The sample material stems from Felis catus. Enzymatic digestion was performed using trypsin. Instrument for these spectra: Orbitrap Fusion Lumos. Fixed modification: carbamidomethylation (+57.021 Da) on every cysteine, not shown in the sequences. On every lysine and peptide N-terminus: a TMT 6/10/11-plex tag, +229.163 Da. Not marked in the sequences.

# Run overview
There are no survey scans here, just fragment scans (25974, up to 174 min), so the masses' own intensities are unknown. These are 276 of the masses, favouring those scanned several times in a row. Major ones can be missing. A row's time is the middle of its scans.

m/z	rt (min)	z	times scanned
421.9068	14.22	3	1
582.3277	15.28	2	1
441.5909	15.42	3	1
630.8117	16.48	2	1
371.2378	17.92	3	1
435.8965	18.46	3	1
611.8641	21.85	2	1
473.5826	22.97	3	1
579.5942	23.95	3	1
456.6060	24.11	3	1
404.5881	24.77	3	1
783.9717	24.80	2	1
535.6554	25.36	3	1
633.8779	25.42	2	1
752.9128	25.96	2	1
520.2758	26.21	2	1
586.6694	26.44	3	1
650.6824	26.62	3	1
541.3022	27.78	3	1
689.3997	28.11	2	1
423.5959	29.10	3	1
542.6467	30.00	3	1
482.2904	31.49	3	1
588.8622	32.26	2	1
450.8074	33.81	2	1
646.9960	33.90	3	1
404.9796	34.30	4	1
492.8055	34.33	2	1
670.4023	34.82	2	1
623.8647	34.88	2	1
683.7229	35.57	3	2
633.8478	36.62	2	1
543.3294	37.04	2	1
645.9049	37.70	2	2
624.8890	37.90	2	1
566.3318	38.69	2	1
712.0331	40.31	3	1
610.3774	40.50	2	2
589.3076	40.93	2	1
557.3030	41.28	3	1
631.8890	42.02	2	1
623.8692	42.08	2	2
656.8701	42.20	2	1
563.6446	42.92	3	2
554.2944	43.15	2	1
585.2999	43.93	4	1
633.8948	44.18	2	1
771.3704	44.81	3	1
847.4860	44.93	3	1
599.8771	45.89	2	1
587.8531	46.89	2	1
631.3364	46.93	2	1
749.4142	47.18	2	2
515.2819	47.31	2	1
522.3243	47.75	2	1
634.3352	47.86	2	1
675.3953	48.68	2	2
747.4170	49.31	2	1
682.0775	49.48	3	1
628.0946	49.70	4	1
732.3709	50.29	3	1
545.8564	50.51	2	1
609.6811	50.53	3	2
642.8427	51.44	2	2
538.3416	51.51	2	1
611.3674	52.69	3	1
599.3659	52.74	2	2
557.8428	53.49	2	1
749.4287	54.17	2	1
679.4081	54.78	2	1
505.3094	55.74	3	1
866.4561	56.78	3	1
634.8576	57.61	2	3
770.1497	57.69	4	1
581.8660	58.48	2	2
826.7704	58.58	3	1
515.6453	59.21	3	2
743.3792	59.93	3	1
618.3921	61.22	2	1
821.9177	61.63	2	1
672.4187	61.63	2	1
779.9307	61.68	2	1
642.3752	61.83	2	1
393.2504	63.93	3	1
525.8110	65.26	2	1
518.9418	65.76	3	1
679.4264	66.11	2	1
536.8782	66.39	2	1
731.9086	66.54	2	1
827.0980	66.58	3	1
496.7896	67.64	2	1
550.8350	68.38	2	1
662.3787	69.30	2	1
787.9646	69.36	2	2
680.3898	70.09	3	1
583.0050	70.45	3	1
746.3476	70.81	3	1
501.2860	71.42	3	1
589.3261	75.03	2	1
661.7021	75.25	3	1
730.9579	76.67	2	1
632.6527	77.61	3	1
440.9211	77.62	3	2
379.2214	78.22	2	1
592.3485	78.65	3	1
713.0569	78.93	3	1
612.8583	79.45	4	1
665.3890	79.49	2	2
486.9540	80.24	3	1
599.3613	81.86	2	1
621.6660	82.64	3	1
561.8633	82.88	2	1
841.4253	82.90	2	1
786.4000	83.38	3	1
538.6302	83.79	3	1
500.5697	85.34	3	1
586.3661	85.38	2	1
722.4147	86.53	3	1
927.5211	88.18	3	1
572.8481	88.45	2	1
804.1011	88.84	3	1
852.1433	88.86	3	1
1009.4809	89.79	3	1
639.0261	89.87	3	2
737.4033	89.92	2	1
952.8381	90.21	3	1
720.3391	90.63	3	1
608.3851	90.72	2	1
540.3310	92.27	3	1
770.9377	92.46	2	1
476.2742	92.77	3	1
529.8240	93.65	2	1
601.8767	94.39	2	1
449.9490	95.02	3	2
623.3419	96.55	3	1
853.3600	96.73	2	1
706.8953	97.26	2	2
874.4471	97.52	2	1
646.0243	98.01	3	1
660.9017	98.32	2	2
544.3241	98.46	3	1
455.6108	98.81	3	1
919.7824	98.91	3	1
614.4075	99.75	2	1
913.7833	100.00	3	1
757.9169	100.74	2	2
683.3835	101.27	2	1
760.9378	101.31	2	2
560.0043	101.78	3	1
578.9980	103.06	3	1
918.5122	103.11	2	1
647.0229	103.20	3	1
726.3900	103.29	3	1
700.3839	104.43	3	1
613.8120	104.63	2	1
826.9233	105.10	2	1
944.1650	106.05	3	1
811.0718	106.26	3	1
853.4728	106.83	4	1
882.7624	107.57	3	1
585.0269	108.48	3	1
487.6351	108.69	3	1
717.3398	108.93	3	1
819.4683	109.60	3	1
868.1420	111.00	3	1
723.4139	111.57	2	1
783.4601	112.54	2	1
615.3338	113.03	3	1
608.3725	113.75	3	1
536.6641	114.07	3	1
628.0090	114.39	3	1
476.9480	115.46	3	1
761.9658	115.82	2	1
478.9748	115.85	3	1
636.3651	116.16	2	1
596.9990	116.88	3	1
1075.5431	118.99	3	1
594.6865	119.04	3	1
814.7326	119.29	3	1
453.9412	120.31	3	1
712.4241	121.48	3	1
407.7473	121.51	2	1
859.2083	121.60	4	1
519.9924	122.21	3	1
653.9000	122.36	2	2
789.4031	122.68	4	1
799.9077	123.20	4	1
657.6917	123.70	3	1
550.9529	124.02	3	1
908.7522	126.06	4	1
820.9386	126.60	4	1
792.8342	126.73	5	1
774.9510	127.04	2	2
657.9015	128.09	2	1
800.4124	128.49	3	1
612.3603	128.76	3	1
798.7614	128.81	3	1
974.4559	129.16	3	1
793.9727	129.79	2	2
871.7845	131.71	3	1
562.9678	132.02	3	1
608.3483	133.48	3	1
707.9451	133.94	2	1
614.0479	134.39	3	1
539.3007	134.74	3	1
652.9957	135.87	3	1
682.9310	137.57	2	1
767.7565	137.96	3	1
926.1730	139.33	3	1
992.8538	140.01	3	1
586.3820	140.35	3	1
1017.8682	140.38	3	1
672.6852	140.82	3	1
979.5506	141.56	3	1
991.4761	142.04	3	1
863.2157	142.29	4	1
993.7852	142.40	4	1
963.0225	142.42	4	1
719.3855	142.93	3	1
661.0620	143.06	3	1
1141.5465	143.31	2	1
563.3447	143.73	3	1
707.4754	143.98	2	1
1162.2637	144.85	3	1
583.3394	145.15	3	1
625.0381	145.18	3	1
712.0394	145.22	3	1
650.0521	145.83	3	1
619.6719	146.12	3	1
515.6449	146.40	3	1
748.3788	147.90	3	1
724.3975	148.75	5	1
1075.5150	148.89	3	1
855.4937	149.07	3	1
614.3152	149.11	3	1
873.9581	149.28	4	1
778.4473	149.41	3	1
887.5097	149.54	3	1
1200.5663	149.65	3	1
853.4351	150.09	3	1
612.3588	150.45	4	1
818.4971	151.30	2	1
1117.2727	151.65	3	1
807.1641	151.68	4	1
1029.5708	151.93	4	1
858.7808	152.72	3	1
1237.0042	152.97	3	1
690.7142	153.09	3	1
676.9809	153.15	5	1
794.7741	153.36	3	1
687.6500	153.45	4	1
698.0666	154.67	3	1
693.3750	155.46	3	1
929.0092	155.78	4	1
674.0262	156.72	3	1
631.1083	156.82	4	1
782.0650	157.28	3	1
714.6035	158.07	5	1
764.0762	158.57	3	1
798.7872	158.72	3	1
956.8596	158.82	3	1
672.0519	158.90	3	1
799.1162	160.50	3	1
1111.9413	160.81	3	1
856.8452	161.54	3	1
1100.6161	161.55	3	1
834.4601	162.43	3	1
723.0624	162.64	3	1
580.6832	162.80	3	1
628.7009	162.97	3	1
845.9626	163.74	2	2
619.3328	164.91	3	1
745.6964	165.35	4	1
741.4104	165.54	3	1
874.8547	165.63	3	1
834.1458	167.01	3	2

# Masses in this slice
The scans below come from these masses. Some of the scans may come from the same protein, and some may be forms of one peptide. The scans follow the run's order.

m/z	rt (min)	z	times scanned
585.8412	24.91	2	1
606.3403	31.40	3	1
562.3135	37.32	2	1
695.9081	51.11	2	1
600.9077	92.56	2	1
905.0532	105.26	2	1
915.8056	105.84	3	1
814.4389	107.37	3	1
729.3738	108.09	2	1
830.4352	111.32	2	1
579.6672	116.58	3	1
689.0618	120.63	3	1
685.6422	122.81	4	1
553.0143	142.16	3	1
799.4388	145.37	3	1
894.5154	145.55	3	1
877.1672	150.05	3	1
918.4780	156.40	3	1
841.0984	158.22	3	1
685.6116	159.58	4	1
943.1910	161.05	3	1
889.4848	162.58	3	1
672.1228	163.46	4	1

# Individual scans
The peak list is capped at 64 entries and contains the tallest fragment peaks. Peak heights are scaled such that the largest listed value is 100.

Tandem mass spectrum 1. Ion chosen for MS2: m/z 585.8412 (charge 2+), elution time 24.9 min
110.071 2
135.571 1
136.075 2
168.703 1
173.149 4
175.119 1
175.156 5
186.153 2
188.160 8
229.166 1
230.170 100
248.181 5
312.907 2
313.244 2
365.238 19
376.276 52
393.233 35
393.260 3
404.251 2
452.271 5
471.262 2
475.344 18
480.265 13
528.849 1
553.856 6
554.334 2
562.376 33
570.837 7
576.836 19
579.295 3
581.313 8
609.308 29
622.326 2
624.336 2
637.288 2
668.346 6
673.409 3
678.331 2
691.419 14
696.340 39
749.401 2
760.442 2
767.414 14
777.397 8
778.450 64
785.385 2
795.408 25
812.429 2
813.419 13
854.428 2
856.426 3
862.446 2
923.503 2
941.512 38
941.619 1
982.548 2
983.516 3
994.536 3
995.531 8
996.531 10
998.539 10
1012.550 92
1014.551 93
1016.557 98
Peak annotations: nothing assigned
Best candidate: no reliable match

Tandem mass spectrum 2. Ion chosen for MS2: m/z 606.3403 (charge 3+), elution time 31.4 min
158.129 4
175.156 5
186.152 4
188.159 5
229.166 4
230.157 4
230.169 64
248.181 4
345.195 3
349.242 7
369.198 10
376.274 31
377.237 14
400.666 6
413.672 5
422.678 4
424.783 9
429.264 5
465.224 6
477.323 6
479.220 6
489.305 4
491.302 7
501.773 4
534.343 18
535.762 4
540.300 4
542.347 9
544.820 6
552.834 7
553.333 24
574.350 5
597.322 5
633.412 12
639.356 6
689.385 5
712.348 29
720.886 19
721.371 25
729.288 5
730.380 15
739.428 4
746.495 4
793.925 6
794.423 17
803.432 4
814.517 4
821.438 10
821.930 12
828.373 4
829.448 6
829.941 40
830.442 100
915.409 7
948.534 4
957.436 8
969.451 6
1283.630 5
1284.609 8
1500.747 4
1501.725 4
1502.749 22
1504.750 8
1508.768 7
Peak annotations:
- 230.169: intact tag
- 349.242: a1
- 376.274: y1
- 377.237: b1
- 424.783: y3++
- 489.305: y4++
- 491.302: y2
- 540.300: b2
- 544.820: y5-NH3++
- 553.333: y5++
- 597.322: b3
- 639.356: y7++
- 712.348: b4
- 720.886: y8++
- 721.371: b8++
- 969.451: b6
Best candidate: FYGDQEKDK
Assignment confidence: 99%
Not ruled out: n/a
Source protein: Calreticulin (CALR, A0ABI8ARZ6)

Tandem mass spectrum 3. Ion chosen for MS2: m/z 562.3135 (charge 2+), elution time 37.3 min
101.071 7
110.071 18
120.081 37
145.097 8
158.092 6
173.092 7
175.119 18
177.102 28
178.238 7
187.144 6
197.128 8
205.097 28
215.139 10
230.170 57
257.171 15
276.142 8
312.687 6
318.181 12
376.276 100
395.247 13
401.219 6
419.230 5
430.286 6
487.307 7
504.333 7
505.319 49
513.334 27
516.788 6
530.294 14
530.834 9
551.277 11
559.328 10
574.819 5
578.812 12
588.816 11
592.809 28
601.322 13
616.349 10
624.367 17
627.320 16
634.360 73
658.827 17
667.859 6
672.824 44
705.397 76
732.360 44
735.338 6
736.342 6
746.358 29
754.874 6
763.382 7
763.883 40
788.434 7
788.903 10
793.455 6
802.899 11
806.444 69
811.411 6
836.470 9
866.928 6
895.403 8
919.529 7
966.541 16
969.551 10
Peak annotations: nothing assigned
Best candidate: no peptide assigned

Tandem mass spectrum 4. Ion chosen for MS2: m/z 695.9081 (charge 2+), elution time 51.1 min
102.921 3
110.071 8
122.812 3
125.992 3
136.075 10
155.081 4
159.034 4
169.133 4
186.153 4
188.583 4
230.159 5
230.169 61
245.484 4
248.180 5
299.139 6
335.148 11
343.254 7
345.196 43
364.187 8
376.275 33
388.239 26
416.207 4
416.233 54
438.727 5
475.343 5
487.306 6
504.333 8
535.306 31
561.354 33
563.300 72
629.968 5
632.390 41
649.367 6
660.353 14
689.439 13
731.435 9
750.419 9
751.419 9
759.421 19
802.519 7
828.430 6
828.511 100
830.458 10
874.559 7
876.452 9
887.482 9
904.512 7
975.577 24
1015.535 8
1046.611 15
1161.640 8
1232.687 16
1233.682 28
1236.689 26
Peak annotations:
- 230.169: intact tag
- 345.196: b1
- 376.275: y1
- 388.239: a2
- 416.233: b2
- 487.306: y2-NH3
- 504.333: y2
- 535.306: a3
- 561.354: y3
- 563.300: b3
- 632.390: y4
- 660.353: b4
- 759.421: b5
- 828.511: y6
- 830.458: b6
- 887.482: b7
- 975.577: y7
- 1015.535: b8
- 1046.611: y8
Best candidate: DAFPVAGQK
Assignment confidence: 99%
Not ruled out: n/a
Source protein: UV excision repair protein RAD23 (RAD23B, A0ABI7WU66)

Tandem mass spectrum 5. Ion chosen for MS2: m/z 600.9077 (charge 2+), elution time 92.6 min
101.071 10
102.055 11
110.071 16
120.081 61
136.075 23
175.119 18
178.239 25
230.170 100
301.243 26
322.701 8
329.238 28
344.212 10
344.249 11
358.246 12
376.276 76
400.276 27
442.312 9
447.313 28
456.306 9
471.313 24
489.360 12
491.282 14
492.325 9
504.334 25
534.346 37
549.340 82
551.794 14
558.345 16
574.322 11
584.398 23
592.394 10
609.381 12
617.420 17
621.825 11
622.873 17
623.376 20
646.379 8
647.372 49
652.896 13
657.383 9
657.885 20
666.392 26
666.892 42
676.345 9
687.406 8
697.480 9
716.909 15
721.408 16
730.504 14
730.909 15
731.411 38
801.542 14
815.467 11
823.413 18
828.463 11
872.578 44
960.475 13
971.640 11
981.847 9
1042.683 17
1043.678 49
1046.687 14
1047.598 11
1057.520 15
Peak annotations:
- 101.071: immonium Q
- 230.170: intact tag
- 301.243: a1
- 329.238: b1
- 376.276: y1
- 400.276: b2
- 471.313: b3
- 504.334: y2
- 584.398: b4
- 592.394: precursor-NH3++
- 617.420: y3
- 697.480: b5
- 730.504: y4
- 801.542: y5
- 872.578: y6
Best candidate: VAALLQK
Assignment confidence: 99%
Not ruled out: n/a
Source protein: Bleomycin hydrolase (BLMH, A0ABI8A9U7)

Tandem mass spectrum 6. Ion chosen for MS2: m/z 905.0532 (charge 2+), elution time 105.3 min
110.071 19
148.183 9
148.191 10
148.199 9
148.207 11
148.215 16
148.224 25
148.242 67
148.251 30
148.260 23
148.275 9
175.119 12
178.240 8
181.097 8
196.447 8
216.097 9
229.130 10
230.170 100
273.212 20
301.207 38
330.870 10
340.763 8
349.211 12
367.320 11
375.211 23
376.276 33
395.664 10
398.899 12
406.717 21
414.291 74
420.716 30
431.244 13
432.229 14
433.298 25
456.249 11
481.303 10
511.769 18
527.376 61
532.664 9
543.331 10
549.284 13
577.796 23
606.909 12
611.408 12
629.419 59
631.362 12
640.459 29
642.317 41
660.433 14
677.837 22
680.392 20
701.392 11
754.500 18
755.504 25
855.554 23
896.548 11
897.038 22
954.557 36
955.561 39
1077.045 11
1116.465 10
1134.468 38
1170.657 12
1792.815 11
Peak annotations:
- 230.170: intact tag
- 273.212: a1
- 301.207: b1
- 376.276: y1
- 414.291: b2
- 433.298: y2
- 527.376: b3
- 611.408: y4-H2O
- 629.419: y4
- 640.459: b4
- 754.500: b5
- 855.554: b6
- 896.548: precursor-NH3++
- 954.557: y7
- 955.561: y7 isotope
Best candidate: ALILNTPNNPVGK
Assignment confidence: 99%
Not ruled out: n/a
Source protein: Aminotransferase class I/classII large domain-containing protein (KYAT1, A0ABI8AII4)

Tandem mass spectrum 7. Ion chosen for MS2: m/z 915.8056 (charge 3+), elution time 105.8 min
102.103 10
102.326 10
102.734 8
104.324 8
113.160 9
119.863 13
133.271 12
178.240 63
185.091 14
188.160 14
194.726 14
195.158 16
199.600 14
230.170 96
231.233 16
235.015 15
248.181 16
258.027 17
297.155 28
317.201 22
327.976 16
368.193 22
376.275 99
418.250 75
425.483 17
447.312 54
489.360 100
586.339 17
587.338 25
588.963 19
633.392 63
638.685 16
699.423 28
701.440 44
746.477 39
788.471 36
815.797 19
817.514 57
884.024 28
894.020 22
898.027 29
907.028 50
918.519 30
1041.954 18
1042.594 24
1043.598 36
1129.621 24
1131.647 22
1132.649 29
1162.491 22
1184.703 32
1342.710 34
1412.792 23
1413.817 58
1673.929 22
Peak annotations: nothing assigned
Best candidate: no confident match

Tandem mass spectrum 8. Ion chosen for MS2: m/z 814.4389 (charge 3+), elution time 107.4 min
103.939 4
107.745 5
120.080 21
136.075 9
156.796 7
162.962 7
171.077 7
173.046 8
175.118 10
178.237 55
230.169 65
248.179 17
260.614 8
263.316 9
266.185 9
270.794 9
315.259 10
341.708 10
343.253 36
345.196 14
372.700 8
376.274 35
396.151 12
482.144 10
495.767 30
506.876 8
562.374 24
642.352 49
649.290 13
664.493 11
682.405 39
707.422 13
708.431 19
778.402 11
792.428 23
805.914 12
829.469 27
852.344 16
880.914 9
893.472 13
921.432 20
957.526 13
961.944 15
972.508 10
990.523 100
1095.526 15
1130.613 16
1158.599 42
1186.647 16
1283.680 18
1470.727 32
Peak annotations:
- 120.080: immonium F
- 230.169: intact tag
- 315.259: a1
- 343.253: b1
- 376.274: y1
- 495.767: y7++
- 562.374: y3
- 642.352: y10++
- 682.405: b4
- 792.428: y5
- 829.469: b5
- 893.472: y6
- 957.526: b6
- 972.508: y7-H2O
- 990.523: y7
- 1130.613: a8
- 1158.599: b8
- 1186.647: y9
Best candidate: IPNQFQSNPPVPTDDSVK
Assignment confidence: 99%
Not ruled out: n/a
Source protein: Heme-binding protein 1 (HEBP1, A0ABI7ZAY5)

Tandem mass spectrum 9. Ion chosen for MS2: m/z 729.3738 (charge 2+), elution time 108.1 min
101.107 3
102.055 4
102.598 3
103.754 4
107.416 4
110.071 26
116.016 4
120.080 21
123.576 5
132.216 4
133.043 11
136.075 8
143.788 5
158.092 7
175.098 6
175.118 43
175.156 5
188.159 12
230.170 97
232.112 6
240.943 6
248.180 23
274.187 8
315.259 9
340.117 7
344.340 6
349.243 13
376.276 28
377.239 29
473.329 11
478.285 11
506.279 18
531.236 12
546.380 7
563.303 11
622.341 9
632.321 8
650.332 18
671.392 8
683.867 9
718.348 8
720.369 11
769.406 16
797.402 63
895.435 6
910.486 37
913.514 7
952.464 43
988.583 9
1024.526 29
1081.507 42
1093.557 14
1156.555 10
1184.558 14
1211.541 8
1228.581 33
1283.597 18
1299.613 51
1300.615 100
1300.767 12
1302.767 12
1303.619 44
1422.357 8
Peak annotations:
- 102.055: immonium E
- 120.080: immonium F
- 133.043: immonium C(cam)
- 158.092: y1-NH3
- 175.118: y1
- 230.170: intact tag
- 274.187: y2
- 349.243: a1
- 377.239: b1
- 478.285: a2
- 506.279: b2
- 531.236: y4-NH3
- 563.303: b3
- 622.341: a4
- 632.321: b4-H2O
- 650.332: b4
- 720.369: precursor-H2O++
- 769.406: a5
- 797.402: b5
- 895.435: y7
- 910.486: b6
- 952.464: y8
- 1024.526: b7
- 1081.507: y9
- 1156.555: a8
- 1184.558: b8
Best candidate: FEGSFLNCVR
Assignment confidence: 99%
Not ruled out: n/a
Source protein: Queuosine 5'-phosphate N-glycosylase/hydrolase (C9orf64, A0ABI7WK26)

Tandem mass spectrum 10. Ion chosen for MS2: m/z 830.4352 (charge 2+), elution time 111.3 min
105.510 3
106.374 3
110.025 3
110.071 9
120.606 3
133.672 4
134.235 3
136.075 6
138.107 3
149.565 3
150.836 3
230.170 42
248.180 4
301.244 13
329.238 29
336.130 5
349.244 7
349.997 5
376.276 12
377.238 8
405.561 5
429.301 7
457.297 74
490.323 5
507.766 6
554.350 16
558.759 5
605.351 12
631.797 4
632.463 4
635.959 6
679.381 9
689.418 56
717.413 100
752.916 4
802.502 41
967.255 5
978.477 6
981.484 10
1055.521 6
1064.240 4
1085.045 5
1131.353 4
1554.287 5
Peak annotations:
- 230.170: intact tag
- 349.244: a1
- 376.276: y1
- 377.238: b1
- 490.323: b2
- 605.351: b3
- 679.381: y4
- 981.484: b6
- 1055.521: y7
Best candidate: FLDNFDSSEK
Assignment confidence: 90%
Not ruled out: n/a
Source protein: EF-hand domain-containing protein (CAPS, A0ABI7ZW86)

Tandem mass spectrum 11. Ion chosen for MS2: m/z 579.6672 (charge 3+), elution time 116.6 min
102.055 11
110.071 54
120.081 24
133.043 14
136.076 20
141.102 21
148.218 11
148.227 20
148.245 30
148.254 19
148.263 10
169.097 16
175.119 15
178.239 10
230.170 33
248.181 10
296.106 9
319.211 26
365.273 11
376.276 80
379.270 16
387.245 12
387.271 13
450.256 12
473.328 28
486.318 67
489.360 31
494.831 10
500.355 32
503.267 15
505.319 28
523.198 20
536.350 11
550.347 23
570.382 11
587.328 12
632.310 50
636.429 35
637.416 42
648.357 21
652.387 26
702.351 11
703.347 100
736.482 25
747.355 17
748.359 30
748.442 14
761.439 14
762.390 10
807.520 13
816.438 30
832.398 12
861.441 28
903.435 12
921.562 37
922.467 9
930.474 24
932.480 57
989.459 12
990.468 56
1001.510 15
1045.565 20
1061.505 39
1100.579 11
Peak annotations:
- 102.055: immonium E
- 110.071: immonium H
- 175.119: y1
- 230.170: intact tag
- 319.211: y5++
- 387.271: y3
- 500.355: y4
- 503.267: b3
- 632.310: b4
- 637.416: y5
- 703.347: b5
- 736.482: y6
- 807.520: y7
- 816.438: b6
- 921.562: y8
- 930.474: b7
- 1001.510: b8
- 1100.579: b9
Best candidate: SADEAINAVHLVLR
Assignment confidence: 99%
Not ruled out: n/a
Source protein: Ring finger protein 213 (RNF213, A0ABI7Z923)

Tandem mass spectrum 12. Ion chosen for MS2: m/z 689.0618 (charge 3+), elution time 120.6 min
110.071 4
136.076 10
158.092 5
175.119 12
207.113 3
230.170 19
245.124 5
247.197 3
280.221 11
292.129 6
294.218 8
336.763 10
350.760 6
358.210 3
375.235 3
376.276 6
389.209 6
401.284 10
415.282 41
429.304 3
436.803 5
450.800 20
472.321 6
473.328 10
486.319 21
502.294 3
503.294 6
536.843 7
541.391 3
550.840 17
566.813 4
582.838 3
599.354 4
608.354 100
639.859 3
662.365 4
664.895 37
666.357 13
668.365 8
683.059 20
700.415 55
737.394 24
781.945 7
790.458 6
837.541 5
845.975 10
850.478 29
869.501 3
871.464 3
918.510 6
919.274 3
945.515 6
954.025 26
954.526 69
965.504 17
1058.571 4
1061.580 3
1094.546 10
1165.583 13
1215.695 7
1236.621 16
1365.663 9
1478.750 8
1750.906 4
Peak annotations:
- 136.076: immonium Y
- 158.092: y1-NH3
- 175.119: y1
- 230.170: intact tag
- 245.124: y2-NH3
- 292.129: int YQ
- 294.218: b1++
- 350.760: b2++
- 358.210: y3-NH3
- 375.235: y3
- 415.282: b3++
- 450.800: b4++
- 486.319: b5++
- 503.294: y4
- 550.840: b6++
- 608.354: b7++
- 664.895: b8++
- 666.357: y5
- 683.059: precursor-H2O+++
- 700.415: b9++
- 737.394: y6
- 781.945: b10++
- 845.975: b11++
- 850.478: y7
- 965.504: y8
- 1094.546: y9
- 1165.583: y10
- 1215.695: b7
- 1236.621: y11
- 1365.663: y12
- 1478.750: y13
Best candidate: KLEAAEDIAYQLSR
Assignment confidence: 99%
Not ruled out: n/a
Source protein: Prohibitin (PHB, A8WA76)

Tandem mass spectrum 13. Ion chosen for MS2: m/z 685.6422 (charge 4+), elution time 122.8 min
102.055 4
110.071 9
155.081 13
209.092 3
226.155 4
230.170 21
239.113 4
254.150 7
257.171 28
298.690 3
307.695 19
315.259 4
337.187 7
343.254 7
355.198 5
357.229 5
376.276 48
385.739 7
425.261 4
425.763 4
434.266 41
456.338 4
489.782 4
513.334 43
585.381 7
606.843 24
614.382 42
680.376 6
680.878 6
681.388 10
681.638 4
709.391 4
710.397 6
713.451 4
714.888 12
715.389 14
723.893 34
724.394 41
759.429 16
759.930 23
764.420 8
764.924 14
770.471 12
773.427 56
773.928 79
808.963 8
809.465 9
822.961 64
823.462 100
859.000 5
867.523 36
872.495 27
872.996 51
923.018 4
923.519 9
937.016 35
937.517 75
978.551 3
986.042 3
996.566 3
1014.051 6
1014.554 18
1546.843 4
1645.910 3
Peak annotations:
- 102.055: immonium E
- 110.071: immonium H
- 155.081: int PG
- 230.170: intact tag
- 239.113: int TH
- 254.150: int PGV
- 257.171: y2++
- 298.690: y3-H2O++
- 307.695: y3++
- 315.259: a1
- 343.254: b1
- 355.198: int PGVT
- 357.229: y4++
- 376.276: y1
- 385.739: y5++
- 425.261: y6-H2O++
- 425.763: y6-H2O++ isotope
- 434.266: y6++
- 456.338: b2
- 489.782: y7-H2O++
- 513.334: y2
- 585.381: b3
- 606.843: b8++
- 614.382: y3
- 680.376: b9++
- 680.878: b9++ isotope
- 681.388: precursor-NH3++++
- 681.638: precursor-NH3++++ isotope
- 713.451: y4
- 714.888: b10-H2O++
- 715.389: b10-H2O++ isotope
- 723.893: b10++
- 724.394: b10++ isotope
- 764.420: b11-H2O++
- 770.471: y5
- 773.427: b11++
- 773.928: b11++ isotope
- 822.961: b12++
- 823.462: b12++ isotope
- 867.523: y6
- 872.495: b13++
- 872.996: b13++ isotope
- 937.016: b14++
- 937.517: b14++ isotope
- 978.551: y7-H2O
- 996.566: y7
- 1014.051: b16++
Best candidate: ILELNREDFSVVVEPGVTHK
Assignment confidence: 99%
Not ruled out: n/a
Source protein: D-lactate dehydrogenase (cytochrome) (LDHD, A0ABI7W2A6)

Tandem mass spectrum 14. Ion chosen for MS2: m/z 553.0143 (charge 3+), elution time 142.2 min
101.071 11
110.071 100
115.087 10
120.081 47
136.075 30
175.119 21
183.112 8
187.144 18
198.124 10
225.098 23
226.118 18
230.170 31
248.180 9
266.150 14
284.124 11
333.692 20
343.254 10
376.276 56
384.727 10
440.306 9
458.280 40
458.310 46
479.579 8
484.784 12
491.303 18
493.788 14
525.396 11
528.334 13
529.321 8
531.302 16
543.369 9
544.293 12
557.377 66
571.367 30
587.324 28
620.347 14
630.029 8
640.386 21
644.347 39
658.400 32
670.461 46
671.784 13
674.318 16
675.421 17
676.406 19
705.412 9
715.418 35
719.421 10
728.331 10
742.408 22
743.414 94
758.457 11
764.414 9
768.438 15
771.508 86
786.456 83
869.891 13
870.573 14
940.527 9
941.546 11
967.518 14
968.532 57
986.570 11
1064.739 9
Peak annotations:
- 101.071: immonium Q
- 175.119: y1
- 230.170: intact tag
- 458.280: b2
- 458.310: y4
- 491.303: y9-NH3++
- 543.369: a3
- 557.377: y5
- 571.367: b3
- 640.386: b4-H2O
- 658.400: b4
- 670.461: y6
- 758.457: a5
- 768.438: b5-H2O
- 771.508: y7
- 786.456: b5
- 870.573: y8
- 986.570: b7
Best candidate: VEISQVTIVGIIR via the M+1 peak
Assignment confidence: 99%
Not ruled out: n/a
Source protein: Replication protein A C-terminal domain-containing protein (RPA2, A0ABI7Z4X7)

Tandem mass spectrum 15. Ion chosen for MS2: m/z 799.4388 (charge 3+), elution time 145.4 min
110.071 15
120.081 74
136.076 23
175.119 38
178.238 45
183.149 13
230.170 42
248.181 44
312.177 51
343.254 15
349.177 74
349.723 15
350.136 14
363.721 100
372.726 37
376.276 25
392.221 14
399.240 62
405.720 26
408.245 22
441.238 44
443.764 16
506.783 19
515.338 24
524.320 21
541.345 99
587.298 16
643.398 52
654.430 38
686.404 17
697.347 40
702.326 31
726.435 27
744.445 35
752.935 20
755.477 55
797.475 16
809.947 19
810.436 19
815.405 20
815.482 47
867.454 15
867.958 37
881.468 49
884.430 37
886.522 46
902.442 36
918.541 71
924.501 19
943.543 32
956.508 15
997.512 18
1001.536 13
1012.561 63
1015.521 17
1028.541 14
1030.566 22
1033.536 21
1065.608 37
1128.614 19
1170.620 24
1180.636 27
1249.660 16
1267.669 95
Peak annotations:
- 120.081: immonium F
- 136.076: immonium Y
- 175.119: y1
- 230.170: intact tag
- 343.254: b1
- 350.136: int SDF
- 515.338: b3
- 524.320: y5-NH3
- 541.345: y5
- 643.398: b4
- 654.430: y6
- 726.435: b5-H2O
- 744.445: b5
- 755.477: y7
- 797.475: b6-H2O
- 815.482: b6
- 886.522: b7
- 918.541: y8
- 943.543: b8
- 1012.561: b9-H2O
- 1030.566: b9
- 1065.608: y9
- 1180.636: y10
- 1249.660: y11-H2O
- 1267.669: y11
Best candidate: LTAQTAAGSVSDFYTLPVGIR
Assignment confidence: 99%
Not ruled out: n/a
Source protein: Beta-glucuronidase (GUSB, O97524)

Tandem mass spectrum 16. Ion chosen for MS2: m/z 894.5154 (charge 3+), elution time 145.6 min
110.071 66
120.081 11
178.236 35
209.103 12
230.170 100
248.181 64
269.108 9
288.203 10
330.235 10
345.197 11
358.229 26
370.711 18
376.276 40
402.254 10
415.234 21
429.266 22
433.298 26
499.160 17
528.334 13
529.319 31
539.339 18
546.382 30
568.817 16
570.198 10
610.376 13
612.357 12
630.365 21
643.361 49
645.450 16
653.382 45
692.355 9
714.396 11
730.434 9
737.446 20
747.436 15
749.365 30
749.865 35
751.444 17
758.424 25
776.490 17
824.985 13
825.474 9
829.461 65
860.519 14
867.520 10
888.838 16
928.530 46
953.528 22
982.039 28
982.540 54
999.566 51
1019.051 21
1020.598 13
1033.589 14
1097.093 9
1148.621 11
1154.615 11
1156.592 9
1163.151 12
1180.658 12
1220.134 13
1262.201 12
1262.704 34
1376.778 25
Peak annotations:
- 120.081: immonium F
- 230.170: intact tag
- 330.235: a1
- 358.229: b1
- 376.276: y1
- 429.266: b2
- 433.298: y2
- 528.334: b3
- 546.382: y3
- 643.361: b4
- 645.450: y4
- 653.382: b8++
- 714.396: b5
- 751.444: b10++
- 776.490: y5
- 824.985: b11++
- 867.520: y11++
- 888.838: precursor-NH3+++
- 953.528: b13++
- 1019.051: b14++
- 1033.589: y7
- 1180.658: y8
- 1262.704: y9-NH3
- 1376.778: y10
Best candidate: QAVDASFKPVFEQMVLGK
Assignment confidence: 99%
Not ruled out: n/a
Source protein: Uridine phosphorylase 1 (UPP1, A0ABI7XSI2)

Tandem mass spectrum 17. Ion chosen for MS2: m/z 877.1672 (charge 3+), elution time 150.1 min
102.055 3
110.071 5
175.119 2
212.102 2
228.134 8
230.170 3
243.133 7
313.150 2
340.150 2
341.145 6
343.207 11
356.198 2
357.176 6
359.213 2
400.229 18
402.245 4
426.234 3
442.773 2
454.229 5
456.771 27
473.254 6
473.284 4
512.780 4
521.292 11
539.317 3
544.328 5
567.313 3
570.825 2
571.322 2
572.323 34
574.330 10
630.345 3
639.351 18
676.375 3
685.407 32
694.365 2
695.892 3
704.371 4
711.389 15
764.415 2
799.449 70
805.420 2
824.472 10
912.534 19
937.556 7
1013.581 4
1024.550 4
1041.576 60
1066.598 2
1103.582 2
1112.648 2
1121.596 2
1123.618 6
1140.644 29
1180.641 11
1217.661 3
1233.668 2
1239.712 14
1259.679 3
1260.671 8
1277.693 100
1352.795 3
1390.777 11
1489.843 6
Peak annotations:
- 102.055: immonium E
- 110.071: immonium H
- 175.119: y1
- 212.102: int PGG
- 228.134: int LN
- 230.170: intact tag
- 243.133: int LE
- 341.145: int PGGE
- 356.198: y7++
- 357.176: int NLE
- 359.213: b1
- 402.245: y4
- 454.229: int PGGEL
- 473.254: b2
- 473.284: y5
- 544.328: a3
- 567.313: int PGGELL
- 572.323: b3
- 574.330: y6
- 630.345: y13-H2O++
- 639.351: y13++
- 685.407: b4
- 694.365: y7-NH3
- 695.892: y14++
- 711.389: y7
- 799.449: b5
- 824.472: y8
- 912.534: b6
- 937.556: y9
- 1013.581: a7
- 1024.550: b7-NH3
- 1041.576: b7
- 1066.598: y10
- 1112.648: a8
- 1123.618: y11
- 1140.644: b8
- 1180.641: y12
- 1239.712: b9
- 1259.679: y13-H2O
- 1260.671: y13-NH3
- 1277.693: y13
- 1352.795: b10
- 1390.777: y14
- 1489.843: y15
Best candidate: ENVLNLEVVLPGGELLHTAGLGR
Assignment confidence: 99%
Not ruled out: n/a
Source protein: D-lactate dehydrogenase (cytochrome) (LDHD, A0ABI7W2A6)

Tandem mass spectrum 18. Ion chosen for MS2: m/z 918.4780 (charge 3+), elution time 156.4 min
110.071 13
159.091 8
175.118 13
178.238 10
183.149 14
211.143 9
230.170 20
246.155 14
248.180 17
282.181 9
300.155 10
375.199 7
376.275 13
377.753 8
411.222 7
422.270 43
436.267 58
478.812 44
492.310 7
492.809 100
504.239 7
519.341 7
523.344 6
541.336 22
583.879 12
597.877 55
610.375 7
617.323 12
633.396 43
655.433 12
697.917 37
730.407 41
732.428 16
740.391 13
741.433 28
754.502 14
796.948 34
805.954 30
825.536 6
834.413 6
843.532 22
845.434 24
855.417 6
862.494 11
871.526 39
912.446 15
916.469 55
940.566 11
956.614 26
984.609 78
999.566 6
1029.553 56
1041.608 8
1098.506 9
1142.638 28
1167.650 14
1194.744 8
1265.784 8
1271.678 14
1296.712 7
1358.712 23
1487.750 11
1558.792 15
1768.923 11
Peak annotations:
- 159.091: immonium W
- 230.170: intact tag
- 376.275: y1
- 523.344: y2
- 655.433: b4
- 740.391: y4
- 754.502: b5
- 825.536: b6
- 855.417: y5
- 912.446: y6
- 940.566: b7
- 1041.608: b8
- 1098.506: y8
- 1296.712: b10-H2O
Best candidate: AQILVADTWSVLEGEGDGCFK
Assignment confidence: 90%
Not ruled out: n/a
Source protein: Queuosine 5'-phosphate N-glycosylase/hydrolase (C9orf64, A0ABI7WK26)

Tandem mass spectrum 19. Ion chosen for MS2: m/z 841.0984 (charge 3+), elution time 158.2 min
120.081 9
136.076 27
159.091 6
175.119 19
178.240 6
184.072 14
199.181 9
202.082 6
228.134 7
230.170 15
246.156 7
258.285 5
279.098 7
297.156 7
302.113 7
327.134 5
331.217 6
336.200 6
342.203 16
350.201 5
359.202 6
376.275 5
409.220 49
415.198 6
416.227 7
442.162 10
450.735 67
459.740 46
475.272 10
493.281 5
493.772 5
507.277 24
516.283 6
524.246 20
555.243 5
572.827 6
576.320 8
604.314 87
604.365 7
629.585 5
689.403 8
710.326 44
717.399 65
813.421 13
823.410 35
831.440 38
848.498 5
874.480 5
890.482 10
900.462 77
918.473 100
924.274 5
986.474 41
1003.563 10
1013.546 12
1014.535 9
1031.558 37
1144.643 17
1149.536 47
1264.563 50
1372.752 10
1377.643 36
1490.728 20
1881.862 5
Peak annotations:
- 136.076: immonium Y
- 159.091: immonium W
- 175.119: y1
- 184.072: int NS-H2O
- 202.082: int NS
- 228.134: int IN
- 230.170: intact tag
- 246.156: y2
- 279.098: int DY
- 302.113: int WD
- 327.134: int YY
- 331.217: b1
- 342.203: int LLD
- 409.220: y3
- 415.198: int LWD
- 442.162: int DYY
- 475.272: b3
- 524.246: y4
- 555.243: int LDYY
- 576.320: a4
- 604.314: b4
- 689.403: a5
- 710.326: y5
- 717.399: b5
- 823.410: y6
- 831.440: b6
- 890.482: a7
- 900.462: b7-H2O
- 918.473: b7
- 986.474: y7
- 1003.563: a8
- 1013.546: b8-H2O
- 1014.535: b8-NH3
- 1031.558: b8
- 1144.643: b9
- 1149.536: y8
- 1264.563: y9
- 1372.752: b11
- 1377.643: y10
- 1490.728: y11
Best candidate: TSGEINSILLDYYLWDYAR
Assignment confidence: 99%
Not ruled out: n/a
Source protein: Queuosine 5'-phosphate N-glycosylase/hydrolase (C9orf64, A0ABI7WK26)

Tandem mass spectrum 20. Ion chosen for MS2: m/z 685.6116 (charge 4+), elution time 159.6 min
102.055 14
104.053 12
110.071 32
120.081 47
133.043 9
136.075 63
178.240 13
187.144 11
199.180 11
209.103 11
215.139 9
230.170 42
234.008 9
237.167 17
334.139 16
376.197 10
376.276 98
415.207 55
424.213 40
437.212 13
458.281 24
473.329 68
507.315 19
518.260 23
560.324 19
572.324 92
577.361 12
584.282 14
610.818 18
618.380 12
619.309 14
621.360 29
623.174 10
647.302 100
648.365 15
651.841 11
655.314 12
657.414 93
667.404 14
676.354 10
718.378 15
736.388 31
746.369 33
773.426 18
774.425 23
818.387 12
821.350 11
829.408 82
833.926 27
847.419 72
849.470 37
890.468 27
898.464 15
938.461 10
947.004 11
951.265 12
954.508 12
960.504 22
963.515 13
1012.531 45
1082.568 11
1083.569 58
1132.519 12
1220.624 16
Peak annotations:
- 102.055: immonium E
- 104.053: immonium M
- 110.071: immonium H
- 120.081: immonium F
- 133.043: immonium C(cam)
- 136.075: immonium Y
- 187.144: int TI-CO
- 209.103: int HA
- 215.139: int TI
- 230.170: intact tag
- 334.139: int FAD
- 376.276: y1
- 437.212: int ADLH
- 507.315: y2
- 518.260: b3
- 610.818: y8++
- 619.309: a4
- 621.360: y3
- 647.302: b4
- 718.378: y4-H2O
- 736.388: y4
- 746.369: b5
- 829.408: b6-H2O
- 833.926: y12++
- 847.419: b6
- 849.470: y5
- 890.468: y13++
- 947.004: y14++
- 960.504: b7
- 1012.531: y6
- 1083.569: y7
- 1220.624: y8
Best candidate: AGCEVTILFADLHAYLDNMK
Assignment confidence: 99%
Not ruled out: n/a
Source protein: Tyrosine--tRNA ligase (YARS1, A0ABI8AN20)

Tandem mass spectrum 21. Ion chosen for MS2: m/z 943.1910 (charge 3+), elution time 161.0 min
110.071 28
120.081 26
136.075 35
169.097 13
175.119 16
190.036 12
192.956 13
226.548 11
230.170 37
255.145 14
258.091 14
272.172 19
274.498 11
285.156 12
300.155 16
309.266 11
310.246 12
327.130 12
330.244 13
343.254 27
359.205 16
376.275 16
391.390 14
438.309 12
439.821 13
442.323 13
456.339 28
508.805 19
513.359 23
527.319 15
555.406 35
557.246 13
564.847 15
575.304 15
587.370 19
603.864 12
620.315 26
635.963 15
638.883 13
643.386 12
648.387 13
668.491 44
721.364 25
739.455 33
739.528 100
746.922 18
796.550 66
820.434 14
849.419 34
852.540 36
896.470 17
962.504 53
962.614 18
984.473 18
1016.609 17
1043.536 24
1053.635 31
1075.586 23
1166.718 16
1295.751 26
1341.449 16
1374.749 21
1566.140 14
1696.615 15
Peak annotations:
- 120.081: immonium F
- 175.119: y1
- 230.170: intact tag
- 255.145: y2-NH3
- 258.091: int PC
- 272.172: y2
- 300.155: int LEG
- 343.254: b1
- 359.205: y3
- 456.339: b2
- 555.406: b3
- 620.315: y6
- 668.491: b4
- 721.364: y7
- 739.528: b5
- 796.550: b6
- 849.419: y8
- 962.504: y9
- 1053.635: b8
- 1075.586: y10
- 1166.718: b9
- 1295.751: b10
- 1374.749: y13
Best candidate: LLVLAGPCLEGTGELLLQTGGFSPR
Assignment confidence: 99%
Not ruled out: n/a
Source protein: Microtubule associated protein 1S (MAP1S, A0ABI8ASN9)

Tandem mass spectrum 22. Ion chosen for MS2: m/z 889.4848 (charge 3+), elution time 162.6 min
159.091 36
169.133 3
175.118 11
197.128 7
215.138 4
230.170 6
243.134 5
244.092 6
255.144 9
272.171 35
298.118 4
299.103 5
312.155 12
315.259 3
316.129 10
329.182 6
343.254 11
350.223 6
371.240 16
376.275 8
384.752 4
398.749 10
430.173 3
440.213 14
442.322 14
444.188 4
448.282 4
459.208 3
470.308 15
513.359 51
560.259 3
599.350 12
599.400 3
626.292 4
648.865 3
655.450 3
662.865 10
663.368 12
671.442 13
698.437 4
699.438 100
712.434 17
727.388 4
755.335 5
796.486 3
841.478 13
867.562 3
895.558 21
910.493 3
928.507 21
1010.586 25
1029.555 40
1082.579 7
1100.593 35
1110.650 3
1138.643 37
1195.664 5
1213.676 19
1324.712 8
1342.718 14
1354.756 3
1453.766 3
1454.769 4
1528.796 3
Peak annotations:
- 159.091: immonium W
- 169.133: int PV-CO
- 175.118: y1
- 197.128: int PV
- 215.138: int EL-CO
- 230.170: intact tag
- 243.134: int EL
- 244.092: int DQ
- 255.144: y2-NH3
- 272.171: y2
- 298.118: int WE-H2O
- 312.155: int PVD
- 315.259: a1
- 316.129: int WE
- 343.254: b1
- 371.240: y3
- 430.173: int DQW
- 440.213: int PVDQ
- 442.322: b2
- 444.188: int QWE
- 459.208: int SELE
- 470.308: y4
- 513.359: b3
- 599.350: y5
- 626.292: int PVDQW
- 671.442: a4
- 699.438: b4
- 712.434: y6
- 755.335: int PVDQWE
- 796.486: b5
- 841.478: y7
- 867.562: a6
- 895.558: b6
- 910.493: y8-H2O
- 928.507: y8
- 1010.586: b7
- 1029.555: y9
- 1082.579: y10-H2O
- 1100.593: y10
- 1110.650: a8
- 1138.643: b8
- 1195.664: y11-H2O
- 1213.676: y11
- 1324.712: b9
- 1342.718: y12
- 1453.766: b10
- 1454.769: b10 isotope
- 1528.796: y13
Best candidate: LVAWPVDQWELATSELEVVPR
Assignment confidence: 99%
Not ruled out: n/a
Source protein: Methyltransferase domain-containing protein (A0ABI7XY32)

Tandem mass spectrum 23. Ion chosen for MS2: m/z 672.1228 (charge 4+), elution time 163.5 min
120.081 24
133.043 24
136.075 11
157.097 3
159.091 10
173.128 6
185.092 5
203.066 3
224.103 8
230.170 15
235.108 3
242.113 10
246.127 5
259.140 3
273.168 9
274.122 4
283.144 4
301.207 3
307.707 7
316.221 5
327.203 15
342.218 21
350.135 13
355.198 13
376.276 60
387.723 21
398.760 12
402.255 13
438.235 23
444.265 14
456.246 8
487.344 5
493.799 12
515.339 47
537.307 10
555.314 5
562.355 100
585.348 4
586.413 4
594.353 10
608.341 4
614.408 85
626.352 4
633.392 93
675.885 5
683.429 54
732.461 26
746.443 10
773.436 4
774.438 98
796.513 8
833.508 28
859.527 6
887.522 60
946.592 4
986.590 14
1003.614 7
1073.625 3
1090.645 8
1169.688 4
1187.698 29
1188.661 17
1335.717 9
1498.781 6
Peak annotations:
- 120.081: immonium F
- 133.043: immonium C(cam)
- 136.075: immonium Y
- 157.097: int PS-CO
- 159.091: immonium W
- 185.092: int PS
- 203.066: int SD
- 224.103: int PSG-H2O
- 230.170: intact tag
- 242.113: int PSG
- 246.127: int CL-CO
- 273.168: y2-NH3++
- 274.122: int CL
- 301.207: b1
- 350.135: int SDF
- 355.198: int PSGL
- 376.276: y1
- 402.255: b2
- 456.246: int PSGLT
- 487.344: a3
- 493.799: y7-NH3++
- 515.339: b3
- 555.314: int PSGLTV
- 562.355: y2
- 585.348: y9-H2O++
- 586.413: a4
- 594.353: y9++
- 614.408: b4
- 633.392: y3
- 675.885: y10++
- 732.461: y4
- 746.443: a5
- 774.438: b5
- 833.508: y5
- 859.527: a6
- 887.522: b6
- 946.592: y6
- 986.590: b7
- 1003.614: y7
- 1073.625: b8
- 1090.645: y8
- 1169.688: y9-H2O
- 1187.698: y9
- 1335.717: b10
- 1498.781: b11
Best candidate: ATLVCLVSDFYPSGLTVAWK
Assignment confidence: 99%
Not ruled out: n/a
Source protein: Ig lambda variable (A0A291NHC3)

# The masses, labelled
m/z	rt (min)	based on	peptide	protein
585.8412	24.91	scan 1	unassigned	-
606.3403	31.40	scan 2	FYGDQEKDK	CALR
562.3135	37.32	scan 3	unassigned	-
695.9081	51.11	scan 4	DAFPVAGQK	RAD23B
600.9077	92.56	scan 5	VAALLQK	BLMH
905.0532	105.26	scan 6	ALILNTPNNPVGK	KYAT1
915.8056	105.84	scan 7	unassigned	-
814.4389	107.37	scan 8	IPNQFQSNPPVPTDDSVK	HEBP1
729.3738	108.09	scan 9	FEGSFLNCVR	C9orf64
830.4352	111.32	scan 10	FLDNFDSSEK	CAPS
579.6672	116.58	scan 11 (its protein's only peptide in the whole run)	SADEAINAVHLVLR	RNF213 (rests on one peptide)
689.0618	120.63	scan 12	KLEAAEDIAYQLSR	PHB
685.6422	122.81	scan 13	ILELNREDFSVVVEPGVTHK	LDHD
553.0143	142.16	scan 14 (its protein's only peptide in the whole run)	VEISQVTIVGIIR via the M+1 peak	RPA2 (rests on one peptide)
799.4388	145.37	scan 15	LTAQTAAGSVSDFYTLPVGIR	GUSB
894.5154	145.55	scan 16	QAVDASFKPVFEQMVLGK	UPP1
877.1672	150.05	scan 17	ENVLNLEVVLPGGELLHTAGLGR	LDHD
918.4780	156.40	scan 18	AQILVADTWSVLEGEGDGCFK	C9orf64
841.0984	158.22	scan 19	TSGEINSILLDYYLWDYAR	C9orf64
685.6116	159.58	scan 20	AGCEVTILFADLHAYLDNMK	YARS1
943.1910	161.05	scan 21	LLVLAGPCLEGTGELLLQTGGFSPR	MAP1S
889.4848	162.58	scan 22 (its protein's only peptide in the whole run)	LVAWPVDQWELATSELEVVPR	Methyltransferase domain-containing protein (A0ABI7XY32) (rests on one peptide)
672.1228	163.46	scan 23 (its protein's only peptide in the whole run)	ATLVCLVSDFYPSGLTVAWK	Ig lambda variable (A0A291NHC3) (rests on one peptide)

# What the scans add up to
- Scans 9, 18 and 19: 3 peptides of Queuosine 5'-phosphate N-glycosylase/hydrolase (C9orf64, A0ABI7WK26). These scans cover residues 163-172, 209-229 and 304-322 of its 341 residues.
- Scans 13 and 17: 2 peptides of D-lactate dehydrogenase (cytochrome) (LDHD, A0ABI7W2A6). These scans cover residues 123-142 and 186-208 of its 508 residues.